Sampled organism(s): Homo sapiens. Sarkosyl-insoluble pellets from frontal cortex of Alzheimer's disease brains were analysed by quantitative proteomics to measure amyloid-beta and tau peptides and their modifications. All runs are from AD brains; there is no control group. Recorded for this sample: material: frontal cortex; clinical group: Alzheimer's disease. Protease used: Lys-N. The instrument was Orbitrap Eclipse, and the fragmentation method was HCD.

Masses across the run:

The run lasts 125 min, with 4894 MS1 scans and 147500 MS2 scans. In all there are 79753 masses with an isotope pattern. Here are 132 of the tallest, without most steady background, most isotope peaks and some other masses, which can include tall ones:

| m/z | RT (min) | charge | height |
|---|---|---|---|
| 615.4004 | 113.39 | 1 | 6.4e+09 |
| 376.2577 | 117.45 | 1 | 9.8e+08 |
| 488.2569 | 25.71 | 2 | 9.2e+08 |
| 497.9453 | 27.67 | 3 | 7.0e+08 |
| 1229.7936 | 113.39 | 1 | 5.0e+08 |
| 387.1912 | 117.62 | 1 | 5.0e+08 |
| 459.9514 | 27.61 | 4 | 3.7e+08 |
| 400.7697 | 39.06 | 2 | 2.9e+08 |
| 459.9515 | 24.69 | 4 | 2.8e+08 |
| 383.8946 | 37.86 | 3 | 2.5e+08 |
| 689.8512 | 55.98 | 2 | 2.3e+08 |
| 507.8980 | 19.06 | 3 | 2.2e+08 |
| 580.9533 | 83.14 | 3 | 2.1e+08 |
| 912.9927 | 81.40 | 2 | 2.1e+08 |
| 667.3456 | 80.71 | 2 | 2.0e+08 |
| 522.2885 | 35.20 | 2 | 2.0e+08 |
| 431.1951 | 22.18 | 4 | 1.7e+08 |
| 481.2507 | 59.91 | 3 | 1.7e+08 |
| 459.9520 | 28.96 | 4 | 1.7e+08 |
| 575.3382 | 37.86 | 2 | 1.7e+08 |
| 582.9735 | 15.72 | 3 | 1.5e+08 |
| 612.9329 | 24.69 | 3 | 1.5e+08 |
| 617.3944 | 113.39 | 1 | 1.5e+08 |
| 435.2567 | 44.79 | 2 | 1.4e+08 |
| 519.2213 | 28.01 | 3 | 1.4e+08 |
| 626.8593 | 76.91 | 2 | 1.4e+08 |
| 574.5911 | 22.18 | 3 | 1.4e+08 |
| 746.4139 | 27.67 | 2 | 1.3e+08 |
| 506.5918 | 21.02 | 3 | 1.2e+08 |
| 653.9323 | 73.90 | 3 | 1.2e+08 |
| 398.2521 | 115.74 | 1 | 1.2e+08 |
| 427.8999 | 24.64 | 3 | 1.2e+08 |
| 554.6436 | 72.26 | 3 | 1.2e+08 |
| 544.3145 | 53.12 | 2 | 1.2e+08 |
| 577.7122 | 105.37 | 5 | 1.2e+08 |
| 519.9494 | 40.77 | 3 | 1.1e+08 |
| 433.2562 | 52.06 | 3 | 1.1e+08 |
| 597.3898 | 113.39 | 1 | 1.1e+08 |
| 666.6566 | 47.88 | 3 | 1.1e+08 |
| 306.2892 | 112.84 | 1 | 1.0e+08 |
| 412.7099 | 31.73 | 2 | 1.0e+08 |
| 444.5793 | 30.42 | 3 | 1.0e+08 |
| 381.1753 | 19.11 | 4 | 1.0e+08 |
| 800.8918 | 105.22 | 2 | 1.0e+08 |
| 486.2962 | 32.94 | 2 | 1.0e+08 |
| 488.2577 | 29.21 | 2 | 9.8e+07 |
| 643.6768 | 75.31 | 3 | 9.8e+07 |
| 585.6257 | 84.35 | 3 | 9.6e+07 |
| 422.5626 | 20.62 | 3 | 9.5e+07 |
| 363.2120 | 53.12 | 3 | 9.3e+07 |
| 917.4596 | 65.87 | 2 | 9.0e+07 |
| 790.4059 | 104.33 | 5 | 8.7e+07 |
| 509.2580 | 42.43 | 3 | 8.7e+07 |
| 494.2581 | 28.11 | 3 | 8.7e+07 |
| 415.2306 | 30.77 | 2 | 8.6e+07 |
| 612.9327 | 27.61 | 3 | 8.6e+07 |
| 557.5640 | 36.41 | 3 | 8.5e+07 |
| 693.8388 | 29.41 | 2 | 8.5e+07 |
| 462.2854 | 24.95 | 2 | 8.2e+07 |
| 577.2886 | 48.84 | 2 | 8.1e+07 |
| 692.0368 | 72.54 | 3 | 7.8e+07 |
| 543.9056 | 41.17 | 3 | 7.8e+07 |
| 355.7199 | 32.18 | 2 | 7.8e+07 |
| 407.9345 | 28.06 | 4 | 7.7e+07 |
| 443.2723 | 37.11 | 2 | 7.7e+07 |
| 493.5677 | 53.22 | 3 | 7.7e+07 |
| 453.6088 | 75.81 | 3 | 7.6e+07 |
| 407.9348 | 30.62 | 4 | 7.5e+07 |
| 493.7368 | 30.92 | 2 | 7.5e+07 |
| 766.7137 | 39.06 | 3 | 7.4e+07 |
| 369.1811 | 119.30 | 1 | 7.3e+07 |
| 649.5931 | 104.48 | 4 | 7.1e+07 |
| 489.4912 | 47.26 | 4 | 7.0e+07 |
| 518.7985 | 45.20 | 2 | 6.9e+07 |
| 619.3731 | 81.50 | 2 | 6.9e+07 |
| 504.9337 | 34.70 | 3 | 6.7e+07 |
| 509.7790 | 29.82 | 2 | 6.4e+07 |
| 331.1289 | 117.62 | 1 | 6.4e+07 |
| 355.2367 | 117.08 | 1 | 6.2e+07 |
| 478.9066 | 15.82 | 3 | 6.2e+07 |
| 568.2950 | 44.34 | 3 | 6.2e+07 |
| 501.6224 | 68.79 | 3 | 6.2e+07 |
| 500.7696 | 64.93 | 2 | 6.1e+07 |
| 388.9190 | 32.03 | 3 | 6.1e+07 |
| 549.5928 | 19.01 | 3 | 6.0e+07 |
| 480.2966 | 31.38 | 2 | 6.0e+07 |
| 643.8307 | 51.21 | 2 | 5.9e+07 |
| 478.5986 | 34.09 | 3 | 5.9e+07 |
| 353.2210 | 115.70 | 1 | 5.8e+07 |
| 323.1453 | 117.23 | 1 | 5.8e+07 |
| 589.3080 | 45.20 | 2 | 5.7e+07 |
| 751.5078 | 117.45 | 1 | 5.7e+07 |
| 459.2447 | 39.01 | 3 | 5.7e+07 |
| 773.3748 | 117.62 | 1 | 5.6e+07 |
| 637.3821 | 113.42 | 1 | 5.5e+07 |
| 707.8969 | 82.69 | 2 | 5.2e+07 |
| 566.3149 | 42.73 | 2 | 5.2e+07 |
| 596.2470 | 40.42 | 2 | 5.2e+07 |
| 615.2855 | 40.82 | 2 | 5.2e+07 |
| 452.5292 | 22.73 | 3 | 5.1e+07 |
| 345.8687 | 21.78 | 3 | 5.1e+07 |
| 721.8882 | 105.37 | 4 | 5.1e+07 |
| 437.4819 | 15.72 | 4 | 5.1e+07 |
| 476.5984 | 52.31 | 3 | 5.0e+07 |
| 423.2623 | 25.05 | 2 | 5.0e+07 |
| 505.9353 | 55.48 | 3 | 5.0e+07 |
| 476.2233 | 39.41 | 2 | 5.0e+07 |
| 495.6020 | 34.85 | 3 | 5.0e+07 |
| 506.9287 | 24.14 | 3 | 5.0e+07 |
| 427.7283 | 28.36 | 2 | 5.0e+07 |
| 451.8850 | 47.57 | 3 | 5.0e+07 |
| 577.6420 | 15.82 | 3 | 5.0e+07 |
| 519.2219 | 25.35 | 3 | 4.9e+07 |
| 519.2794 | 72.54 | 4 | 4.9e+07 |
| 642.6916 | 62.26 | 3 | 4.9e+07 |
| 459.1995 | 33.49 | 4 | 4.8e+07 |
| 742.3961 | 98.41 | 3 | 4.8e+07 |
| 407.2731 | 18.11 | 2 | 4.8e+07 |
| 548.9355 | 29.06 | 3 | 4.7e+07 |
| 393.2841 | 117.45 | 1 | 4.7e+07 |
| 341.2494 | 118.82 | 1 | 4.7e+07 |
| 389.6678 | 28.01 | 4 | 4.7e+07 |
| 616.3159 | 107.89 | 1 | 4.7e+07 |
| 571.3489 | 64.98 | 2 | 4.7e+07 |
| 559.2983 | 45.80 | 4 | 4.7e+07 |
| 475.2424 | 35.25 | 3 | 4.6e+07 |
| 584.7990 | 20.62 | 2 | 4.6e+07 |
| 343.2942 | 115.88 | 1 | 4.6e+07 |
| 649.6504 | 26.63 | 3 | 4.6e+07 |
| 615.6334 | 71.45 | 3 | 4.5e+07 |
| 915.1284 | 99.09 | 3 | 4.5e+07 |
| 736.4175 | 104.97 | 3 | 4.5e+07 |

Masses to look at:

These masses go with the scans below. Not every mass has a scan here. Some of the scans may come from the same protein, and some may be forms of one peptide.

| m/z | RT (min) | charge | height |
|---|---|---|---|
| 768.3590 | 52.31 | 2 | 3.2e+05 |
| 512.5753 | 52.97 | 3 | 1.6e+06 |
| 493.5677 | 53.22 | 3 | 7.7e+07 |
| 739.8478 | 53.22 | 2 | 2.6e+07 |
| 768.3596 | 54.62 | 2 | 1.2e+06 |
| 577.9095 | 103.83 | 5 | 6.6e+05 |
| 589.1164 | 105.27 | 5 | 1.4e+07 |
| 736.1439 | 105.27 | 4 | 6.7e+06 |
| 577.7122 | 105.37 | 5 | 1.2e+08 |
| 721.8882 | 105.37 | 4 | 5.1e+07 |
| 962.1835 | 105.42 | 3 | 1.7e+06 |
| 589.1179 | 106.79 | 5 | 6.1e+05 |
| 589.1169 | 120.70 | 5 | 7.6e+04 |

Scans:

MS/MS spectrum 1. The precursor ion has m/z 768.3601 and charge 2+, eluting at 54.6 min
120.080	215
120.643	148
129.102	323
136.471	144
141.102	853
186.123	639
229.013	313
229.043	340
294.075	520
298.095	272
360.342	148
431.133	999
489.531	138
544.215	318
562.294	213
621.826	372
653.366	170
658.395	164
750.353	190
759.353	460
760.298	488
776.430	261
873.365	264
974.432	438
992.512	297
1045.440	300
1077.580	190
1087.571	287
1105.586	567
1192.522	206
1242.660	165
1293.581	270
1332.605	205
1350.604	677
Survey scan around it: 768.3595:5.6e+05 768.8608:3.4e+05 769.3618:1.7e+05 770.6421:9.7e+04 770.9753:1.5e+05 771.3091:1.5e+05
Possible sequences:
* [+57.0215]-KGTFATLSELHC[+57.0215]D [0.45]
* K[+57.0215]GTFATLSELHC[+57.0215]D [0.40]
Positional isomers that this scan does not fully resolve.
Source protein: Hemoglobin subunit beta (HBB, P68871) (or a close relative)
Assigned peaks (best match): y2 at 294.075; y3 at 431.133; y4 at 544.215; y6 at 760.298; y7 at 873.365; y8 at 974.432; y10 at 1192.522; y11 at 1293.581; y12 at 1350.604; b1 at 186.123; b5 at 562.294; b7 at 776.430; b9 at 992.512; b10 at 1105.586; b11 at 1242.660; b11^2 at 621.826; y12-H2O at 1332.605; b10-H2O at 1087.571; precursor-H2O^2 at 759.353; int HC[+57.0215] at 298.095; F immonium at 120.080

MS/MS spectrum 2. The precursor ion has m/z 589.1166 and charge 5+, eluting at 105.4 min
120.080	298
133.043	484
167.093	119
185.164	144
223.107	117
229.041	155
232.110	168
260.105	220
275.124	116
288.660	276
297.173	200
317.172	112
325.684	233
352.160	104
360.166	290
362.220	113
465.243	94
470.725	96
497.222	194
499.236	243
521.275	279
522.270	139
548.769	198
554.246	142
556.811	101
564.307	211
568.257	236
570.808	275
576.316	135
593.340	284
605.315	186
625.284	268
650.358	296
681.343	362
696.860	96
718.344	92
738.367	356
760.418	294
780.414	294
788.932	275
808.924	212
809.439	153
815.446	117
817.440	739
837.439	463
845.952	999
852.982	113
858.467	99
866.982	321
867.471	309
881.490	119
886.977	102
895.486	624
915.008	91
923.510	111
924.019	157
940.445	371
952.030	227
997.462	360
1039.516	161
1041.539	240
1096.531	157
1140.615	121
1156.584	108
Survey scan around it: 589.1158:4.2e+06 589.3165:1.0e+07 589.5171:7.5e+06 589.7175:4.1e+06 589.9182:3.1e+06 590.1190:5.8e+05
Possible sequences:
* KLHVDPE[+57.0215]NFRLLGNVLVC[+57.0215]VLAHHFG [0.20]
* KLH[+57.0215]VDPENFRLLGNVLVC[+57.0215]VLAHHFG [0.15]
* KLHVD[+57.0215]PENFRLLGNVLVC[+57.0215]VLAHHFG [0.10]
* KLHVDPENFRLLGNVLVC[+57.0215]VLAH[+57.0215]HFG [0.10]
Positional isomers that this scan does not fully resolve.
Source protein: Hemoglobin subunit beta (HBB, P68871) (or a close relative), if the peptide is right
Assigned peaks (best match): y2 at 223.107; y3 at 360.166; y4 at 497.222; y5 at 568.257; y6 at 681.343; y7 at 780.414; y8 at 940.445; y8^2 at 470.725; y9 at 1039.516; b5 at 593.340; b5^2 at 297.173; b12^2 at 760.418; b13^2 at 788.932; b14^2 at 845.952; b14^3 at 564.307; b15^2 at 895.486; b16^2 at 952.030; b3-NH3 at 362.220; b5-NH3 at 576.316; b5-NH3^2 at 288.660; b14-NH3^2 at 837.439; b15-NH3^2 at 886.977; int VC[+57.0215]-CO at 232.110; int VC[+57.0215] at 260.105; int HH at 275.124; int HVD at 352.160; int LHVD at 465.243; F immonium at 120.080; C(cam) immonium at 133.043

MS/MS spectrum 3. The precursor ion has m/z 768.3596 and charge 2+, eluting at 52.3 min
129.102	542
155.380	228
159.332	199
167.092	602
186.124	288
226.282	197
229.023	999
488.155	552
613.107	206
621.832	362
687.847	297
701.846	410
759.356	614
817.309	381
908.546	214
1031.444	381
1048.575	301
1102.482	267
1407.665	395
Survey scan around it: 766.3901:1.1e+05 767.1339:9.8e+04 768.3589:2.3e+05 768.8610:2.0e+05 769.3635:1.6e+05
Possible sequences:
* KGTFATLSELH[+57.0215]C[+57.0215]D [0.75]
Source protein: Hemoglobin subunit beta (HBB, P68871) (or a close relative), if the peptide is right
Assigned peaks: y3 at 488.155; y6 at 817.309; y8 at 1031.444; y9 at 1102.482; b2 at 186.124; b10 at 1048.575; b11^2 at 621.832; b12^2 at 701.846; precursor-H2O^2 at 759.356

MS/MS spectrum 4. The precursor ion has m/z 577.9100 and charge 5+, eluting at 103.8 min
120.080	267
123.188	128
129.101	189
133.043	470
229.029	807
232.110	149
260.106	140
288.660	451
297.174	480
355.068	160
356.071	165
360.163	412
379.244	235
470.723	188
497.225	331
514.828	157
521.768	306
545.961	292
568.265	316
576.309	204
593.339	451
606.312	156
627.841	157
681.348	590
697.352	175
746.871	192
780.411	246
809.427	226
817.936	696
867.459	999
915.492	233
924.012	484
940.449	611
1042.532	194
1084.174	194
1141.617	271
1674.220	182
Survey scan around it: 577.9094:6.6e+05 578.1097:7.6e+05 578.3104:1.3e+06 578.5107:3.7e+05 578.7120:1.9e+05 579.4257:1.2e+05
Possible sequences:
* KLHVDPENFRLLGN[+0.9840]VLVC[+57.0215]VLAHHFG [0.45]
* KLHVDPEN[+0.9840]FRLLGNVLVC[+57.0215]VLAHHFG [0.40]
Positional isomers that this scan does not fully resolve.
Source protein: Hemoglobin subunit beta (HBB, P68871) (or a close relative)
Assigned peaks (best match): y3 at 360.163; y4 at 497.225; y5 at 568.265; y6 at 681.348; y7 at 780.411; y8 at 940.449; y8^2 at 470.723; b3 at 379.244; b5 at 593.339; b5^2 at 297.174; b14^2 at 817.936; b15^2 at 867.459; b16^2 at 924.012; b5-NH3 at 576.309; b5-NH3^2 at 288.660; b14-NH3^2 at 809.427; b16-NH3^2 at 915.492; int VC[+57.0215]-CO at 232.110; int VC[+57.0215] at 260.106; F immonium at 120.080; C(cam) immonium at 133.043

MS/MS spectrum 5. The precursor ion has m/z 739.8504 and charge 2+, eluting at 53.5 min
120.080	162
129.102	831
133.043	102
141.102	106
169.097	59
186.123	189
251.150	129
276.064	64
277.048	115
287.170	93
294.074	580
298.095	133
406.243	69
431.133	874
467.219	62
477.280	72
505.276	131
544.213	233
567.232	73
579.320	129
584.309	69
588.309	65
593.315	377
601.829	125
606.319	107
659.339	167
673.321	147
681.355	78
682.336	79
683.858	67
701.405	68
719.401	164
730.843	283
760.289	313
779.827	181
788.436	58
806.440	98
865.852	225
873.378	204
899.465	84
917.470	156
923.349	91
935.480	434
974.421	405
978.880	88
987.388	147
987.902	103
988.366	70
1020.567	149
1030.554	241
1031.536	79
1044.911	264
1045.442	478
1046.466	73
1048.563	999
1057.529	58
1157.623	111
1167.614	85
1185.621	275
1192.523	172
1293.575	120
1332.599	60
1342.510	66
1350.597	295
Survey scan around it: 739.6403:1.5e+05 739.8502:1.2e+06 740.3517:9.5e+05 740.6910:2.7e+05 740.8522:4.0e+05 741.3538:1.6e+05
Possible sequences:
* KGTFATLSELHC[+57.0215]D [0.99]
Source protein: Hemoglobin subunit beta (HBB, P68871) (or a close relative)
Assigned peaks: y2 at 294.074; y3 at 431.133; y4 at 544.213; y6 at 760.289; y7 at 873.378; y8 at 974.421; y10 at 1192.523; y11 at 1293.575; y12 at 1350.597; b2 at 186.123; b3 at 287.170; b5 at 505.276; b6 at 606.319; b7 at 719.401; b8 at 806.440; b9 at 935.480; b10 at 1048.563; b11 at 1185.621; b11^2 at 593.315; b12^2 at 673.321; y2-H2O at 276.064; y12-H2O at 1332.599; b2-NH3 at 169.097; b6-H2O at 588.309; b7-H2O at 701.405; b8-H2O at 788.436; b9-H2O at 917.470; b10-H2O at 1030.554; b10-NH3 at 1031.536; b11-H2O at 1167.614; b11-H2O^2 at 584.309; a5 at 477.280; a10 at 1020.567; a11 at 1157.623; precursor-H2O^2 at 730.843; int LH at 251.150; int HC[+57.0215] at 298.095; F immonium at 120.080; C(cam) immonium at 133.043

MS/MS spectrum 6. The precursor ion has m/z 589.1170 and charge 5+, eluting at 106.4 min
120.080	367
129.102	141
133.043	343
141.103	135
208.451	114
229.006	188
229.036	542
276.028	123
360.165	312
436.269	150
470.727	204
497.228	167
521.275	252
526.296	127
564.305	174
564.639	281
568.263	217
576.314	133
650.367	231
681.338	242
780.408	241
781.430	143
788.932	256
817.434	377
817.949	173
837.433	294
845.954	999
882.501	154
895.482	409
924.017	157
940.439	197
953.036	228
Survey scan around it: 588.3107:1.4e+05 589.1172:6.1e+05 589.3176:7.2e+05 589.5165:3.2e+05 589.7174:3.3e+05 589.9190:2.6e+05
Possible sequences:
* KLH[+57.0215]VDPENFRLLGNVLVC[+57.0215]VLAHHFG [0.20]
* [+57.0215]-KLHVDPENFRLLGNVLVC[+57.0215]VLAHHFG [0.10]
Positional isomers that this scan does not fully resolve.
Source protein: Hemoglobin subunit beta (HBB, P68871) (or a close relative), if the peptide is right
Assigned peaks (best match): y3 at 360.165; y4 at 497.228; y5 at 568.263; y6 at 681.338; y7 at 780.408; y8 at 940.439; y8^2 at 470.727; b3 at 436.269; b5 at 650.367; b13^2 at 788.932; b13^3 at 526.296; b14^2 at 845.954; b14^3 at 564.305; b15^2 at 895.482; b14-NH3^2 at 837.433; F immonium at 120.080; C(cam) immonium at 133.043; b14^3 M+1 at 564.639

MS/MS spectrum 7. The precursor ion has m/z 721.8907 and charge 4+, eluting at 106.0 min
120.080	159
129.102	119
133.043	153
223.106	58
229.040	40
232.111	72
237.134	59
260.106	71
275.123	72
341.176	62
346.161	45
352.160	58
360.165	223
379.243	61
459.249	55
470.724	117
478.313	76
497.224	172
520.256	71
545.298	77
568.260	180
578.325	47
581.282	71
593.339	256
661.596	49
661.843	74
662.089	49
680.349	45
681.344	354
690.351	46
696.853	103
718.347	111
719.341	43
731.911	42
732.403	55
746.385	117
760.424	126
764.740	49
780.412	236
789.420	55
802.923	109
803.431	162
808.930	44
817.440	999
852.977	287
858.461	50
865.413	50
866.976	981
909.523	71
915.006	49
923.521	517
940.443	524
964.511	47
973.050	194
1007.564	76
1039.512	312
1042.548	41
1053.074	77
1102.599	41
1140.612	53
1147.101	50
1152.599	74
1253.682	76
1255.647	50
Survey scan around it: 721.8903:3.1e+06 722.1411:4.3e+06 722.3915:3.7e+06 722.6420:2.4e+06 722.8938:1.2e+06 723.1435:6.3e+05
Possible sequences:
* KLHVDPENFRLLGNVLVC[+57.0215]VLAHHFG [0.99]
Source protein: Hemoglobin subunit beta (HBB, P68871) (or a close relative)
Assigned peaks: y2 at 223.106; y3 at 360.165; y4 at 497.224; y5 at 568.260; y6 at 681.344; y6^2 at 341.176; y7 at 780.412; y8 at 940.443; y8^2 at 470.724; y9 at 1039.512; y9^2 at 520.256; y10 at 1152.599; y20^3 at 764.740; y23^4 at 661.596; b3 at 379.243; b4 at 478.313; b5 at 593.339; b12^2 at 731.911; b13^2 at 760.424; b14^2 at 817.440; b14^3 at 545.298; b15^2 at 866.976; b15^3 at 578.325; b16^2 at 923.521; b17^2 at 973.050; b18^2 at 1053.074; b19^2 at 1102.599; b14-NH3^2 at 808.930; b15-NH3^2 at 858.461; b16-NH3^2 at 915.006; int VC[+57.0215]-CO at 232.111; int HV at 237.134; int VC[+57.0215] at 260.106; int HH at 275.123; int AHH at 346.161; int HVD at 352.160; F immonium at 120.080; C(cam) immonium at 133.043; y23^4 M+1 at 661.843; y23^4 M+2 at 662.089

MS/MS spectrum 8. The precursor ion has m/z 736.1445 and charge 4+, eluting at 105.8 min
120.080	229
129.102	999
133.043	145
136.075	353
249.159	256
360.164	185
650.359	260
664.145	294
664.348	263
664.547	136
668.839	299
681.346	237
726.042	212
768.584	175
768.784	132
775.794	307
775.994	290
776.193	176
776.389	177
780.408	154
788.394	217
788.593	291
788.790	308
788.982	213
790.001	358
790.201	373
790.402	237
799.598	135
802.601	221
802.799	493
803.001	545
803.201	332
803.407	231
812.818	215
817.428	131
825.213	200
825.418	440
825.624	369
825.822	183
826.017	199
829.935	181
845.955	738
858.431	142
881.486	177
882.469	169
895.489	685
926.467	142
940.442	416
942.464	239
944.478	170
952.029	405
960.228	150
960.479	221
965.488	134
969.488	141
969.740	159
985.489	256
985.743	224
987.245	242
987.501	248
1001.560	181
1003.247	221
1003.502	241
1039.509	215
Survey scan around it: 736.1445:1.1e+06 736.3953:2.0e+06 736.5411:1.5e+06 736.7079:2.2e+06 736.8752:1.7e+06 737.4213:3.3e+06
Possible sequences:
* KLH[+57.0215]VDPENFRLLGNVLVC[+57.0215]VLAHHFG [0.25]
* KLHVD[+57.0215]PENFRLLGNVLVC[+57.0215]VLAHHFG [0.10]
Positional isomers that this scan does not fully resolve.
Source protein: Hemoglobin subunit beta (HBB, P68871) (or a close relative), if the peptide is right
Assigned peaks (best match): y3 at 360.164; y6 at 681.346; y7 at 780.408; y8 at 940.442; y9 at 1039.509; b5 at 650.359; b14^2 at 845.955; b15^2 at 895.489; b16^2 at 952.029; b17^2 at 1001.560; b7-H2O at 858.431; F immonium at 120.080; C(cam) immonium at 133.043

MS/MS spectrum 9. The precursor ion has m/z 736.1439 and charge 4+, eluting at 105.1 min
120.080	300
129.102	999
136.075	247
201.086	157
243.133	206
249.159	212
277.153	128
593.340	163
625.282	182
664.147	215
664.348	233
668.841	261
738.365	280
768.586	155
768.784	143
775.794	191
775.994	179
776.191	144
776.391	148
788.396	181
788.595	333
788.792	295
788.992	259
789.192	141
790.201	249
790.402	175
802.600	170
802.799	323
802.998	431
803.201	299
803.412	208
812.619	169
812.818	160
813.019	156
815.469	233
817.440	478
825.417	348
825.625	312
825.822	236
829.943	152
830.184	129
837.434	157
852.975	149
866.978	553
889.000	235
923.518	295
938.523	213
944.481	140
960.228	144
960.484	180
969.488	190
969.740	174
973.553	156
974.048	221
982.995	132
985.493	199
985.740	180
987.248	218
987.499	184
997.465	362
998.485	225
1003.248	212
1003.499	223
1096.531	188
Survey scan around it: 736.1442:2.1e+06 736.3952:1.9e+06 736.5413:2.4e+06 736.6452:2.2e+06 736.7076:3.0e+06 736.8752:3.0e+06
Possible sequences:
* KLHVDPENFRLLGNVLVC[+57.0215]VLAHH[+57.0215]FG [0.20]
* KLHVDPENFRLLGNVLVC[+57.0215]VLAH[+57.0215]HFG [0.20]
Positional isomers that this scan does not fully resolve.
Source protein: Hemoglobin subunit beta (HBB, P68871) (or a close relative), if the peptide is right
Assigned peaks (best match): y5 at 625.282; y6 at 738.365; y7 at 837.434; y8 at 997.465; y9 at 1096.531; b5 at 593.340; b14^2 at 817.440; b15^2 at 866.978; b16^2 at 923.518; F immonium at 120.080

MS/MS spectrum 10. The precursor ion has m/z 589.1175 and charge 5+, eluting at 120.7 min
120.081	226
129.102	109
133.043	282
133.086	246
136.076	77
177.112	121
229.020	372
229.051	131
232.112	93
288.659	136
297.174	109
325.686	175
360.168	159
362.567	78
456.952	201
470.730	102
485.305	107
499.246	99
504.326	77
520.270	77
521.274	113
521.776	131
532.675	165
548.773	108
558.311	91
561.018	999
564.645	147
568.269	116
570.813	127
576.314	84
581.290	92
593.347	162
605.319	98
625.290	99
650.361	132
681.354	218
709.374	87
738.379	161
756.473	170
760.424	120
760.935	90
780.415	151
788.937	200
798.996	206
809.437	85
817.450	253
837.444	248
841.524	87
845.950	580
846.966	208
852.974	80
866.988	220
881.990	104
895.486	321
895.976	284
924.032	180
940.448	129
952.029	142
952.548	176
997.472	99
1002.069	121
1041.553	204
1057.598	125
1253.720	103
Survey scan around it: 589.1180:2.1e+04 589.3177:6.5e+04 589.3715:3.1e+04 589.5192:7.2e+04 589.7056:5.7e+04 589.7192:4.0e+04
Possible sequences:
* KLHVDPE[+57.0215]NFRLLGNVLVC[+57.0215]VLAHHFG [0.15]
* KLH[+57.0215]VDPENFRLLGNVLVC[+57.0215]VLAHHFG [0.10]
* KLHVD[+57.0215]PENFRLLGNVLVC[+57.0215]VLAHHFG [0.05]
Positional isomers that this scan does not fully resolve.
Source protein: Hemoglobin subunit beta (HBB, P68871) (or a close relative), if the peptide is right
Assigned peaks (best match): y3 at 360.168; y5 at 568.269; y6 at 681.354; y7 at 780.415; y8 at 940.448; y8^2 at 470.730; y9^2 at 520.270; b5 at 593.347; b5^2 at 297.174; b12^2 at 760.424; b13^2 at 788.937; b14^2 at 845.950; b15^2 at 895.486; b16^2 at 952.029; b5-NH3 at 576.314; b5-NH3^2 at 288.659; b14-NH3^2 at 837.444; F immonium at 120.081; C(cam) immonium at 133.043

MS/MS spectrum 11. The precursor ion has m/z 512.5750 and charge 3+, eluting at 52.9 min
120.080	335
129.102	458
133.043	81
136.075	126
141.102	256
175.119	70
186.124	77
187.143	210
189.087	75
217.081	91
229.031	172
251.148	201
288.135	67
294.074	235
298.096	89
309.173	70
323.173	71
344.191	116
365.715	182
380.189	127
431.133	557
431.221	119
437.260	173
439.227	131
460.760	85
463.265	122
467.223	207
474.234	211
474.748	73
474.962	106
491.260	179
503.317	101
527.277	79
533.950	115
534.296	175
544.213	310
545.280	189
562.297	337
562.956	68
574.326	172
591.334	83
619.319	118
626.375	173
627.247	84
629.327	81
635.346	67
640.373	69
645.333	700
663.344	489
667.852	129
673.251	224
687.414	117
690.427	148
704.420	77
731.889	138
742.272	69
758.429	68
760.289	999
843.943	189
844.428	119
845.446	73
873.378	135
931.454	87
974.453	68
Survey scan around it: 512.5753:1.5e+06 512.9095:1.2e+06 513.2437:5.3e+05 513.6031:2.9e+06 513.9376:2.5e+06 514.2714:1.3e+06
Relative to scan 5, this peptide measures about 57.02 Da heavier. Shared peaks include scan 5's y2, y3, y4, y6 and y7. Shifted by that mass: scan 5's b3 to 344.191, b5 to 562.297, b6 to 663.344.
Possible sequences:
* [+57.0215]-KGTFATLSELHC[+57.0215]D [0.50]
* K[+57.0215]GTFATLSELHC[+57.0215]D [0.05]
Positional isomers that this scan does not fully resolve.
Source protein: Hemoglobin subunit beta (HBB, P68871) (or a close relative), if the peptide is right
Assigned peaks (best match): y2 at 294.074; y3 at 431.133; y4 at 544.213; y6 at 760.289; y7 at 873.378; b1 at 186.124; b3 at 344.191; b4 at 491.260; b5 at 562.297; b6 at 663.344; b4-NH3 at 474.234; b6-H2O at 645.333; b6-H2O^2 at 323.173; b8-H2O at 845.446; a4 at 463.265; a6 at 635.346; int SE-CO at 189.087; int SE at 217.081; int LH at 251.148; int HC[+57.0215] at 298.096; int ELH at 380.189; int SELH at 467.223; F immonium at 120.080; C(cam) immonium at 133.043

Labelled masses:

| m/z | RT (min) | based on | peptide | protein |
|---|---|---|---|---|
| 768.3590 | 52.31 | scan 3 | KGTFATLSELH[+57.0215]C[+57.0215]D (uncertain) | HBB (or a close relative), if the peptide is right |
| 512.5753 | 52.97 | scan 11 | [+57.0215]-KGTFATLSELHC[+57.0215]D (uncertain) | HBB (or a close relative), if the peptide is right |
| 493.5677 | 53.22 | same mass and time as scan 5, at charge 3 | KGTFATLSELHC[+57.0215]D | HBB (or a close relative) |
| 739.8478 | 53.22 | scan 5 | KGTFATLSELHC[+57.0215]D | HBB (or a close relative) |
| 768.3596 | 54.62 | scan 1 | [+57.0215]-KGTFATLSELHC[+57.0215]D (site uncertain) | HBB (or a close relative) |
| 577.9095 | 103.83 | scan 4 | KLHVDPENFRLLGN[+0.9840]VLVC[+57.0215]VLAHHFG (site uncertain) | HBB (or a close relative) |
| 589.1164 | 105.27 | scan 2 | KLHVDPE[+57.0215]NFRLLGNVLVC[+57.0215]VLAHHFG (only a guess) | HBB (or a close relative), if the peptide is right |
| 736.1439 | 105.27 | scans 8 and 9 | KLH[+57.0215]VDPENFRLLGNVLVC[+57.0215]VLAHHFG (only a guess) | HBB (or a close relative), if the peptide is right |
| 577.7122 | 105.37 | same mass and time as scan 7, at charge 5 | KLHVDPENFRLLGNVLVC[+57.0215]VLAHHFG | HBB (or a close relative) |
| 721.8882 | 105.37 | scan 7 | KLHVDPENFRLLGNVLVC[+57.0215]VLAHHFG | HBB (or a close relative) |
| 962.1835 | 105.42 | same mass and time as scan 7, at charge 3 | KLHVDPENFRLLGNVLVC[+57.0215]VLAHHFG | HBB (or a close relative) |
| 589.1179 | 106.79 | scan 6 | KLH[+57.0215]VDPENFRLLGNVLVC[+57.0215]VLAHHFG (only a guess) | HBB (or a close relative), if the peptide is right |
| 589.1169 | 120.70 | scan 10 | KLHVDPE[+57.0215]NFRLLGNVLVC[+57.0215]VLAHHFG (only a guess) | HBB (or a close relative), if the peptide is right |

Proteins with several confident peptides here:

- Scans 1, 4, 5 and 7: 2 peptides of Hemoglobin subunit beta (HBB, P68871). These scans cover residues 83-120 of its 147 residues. Scans 2, 3, 6, 8, 9, 10 and 11 may belong here too.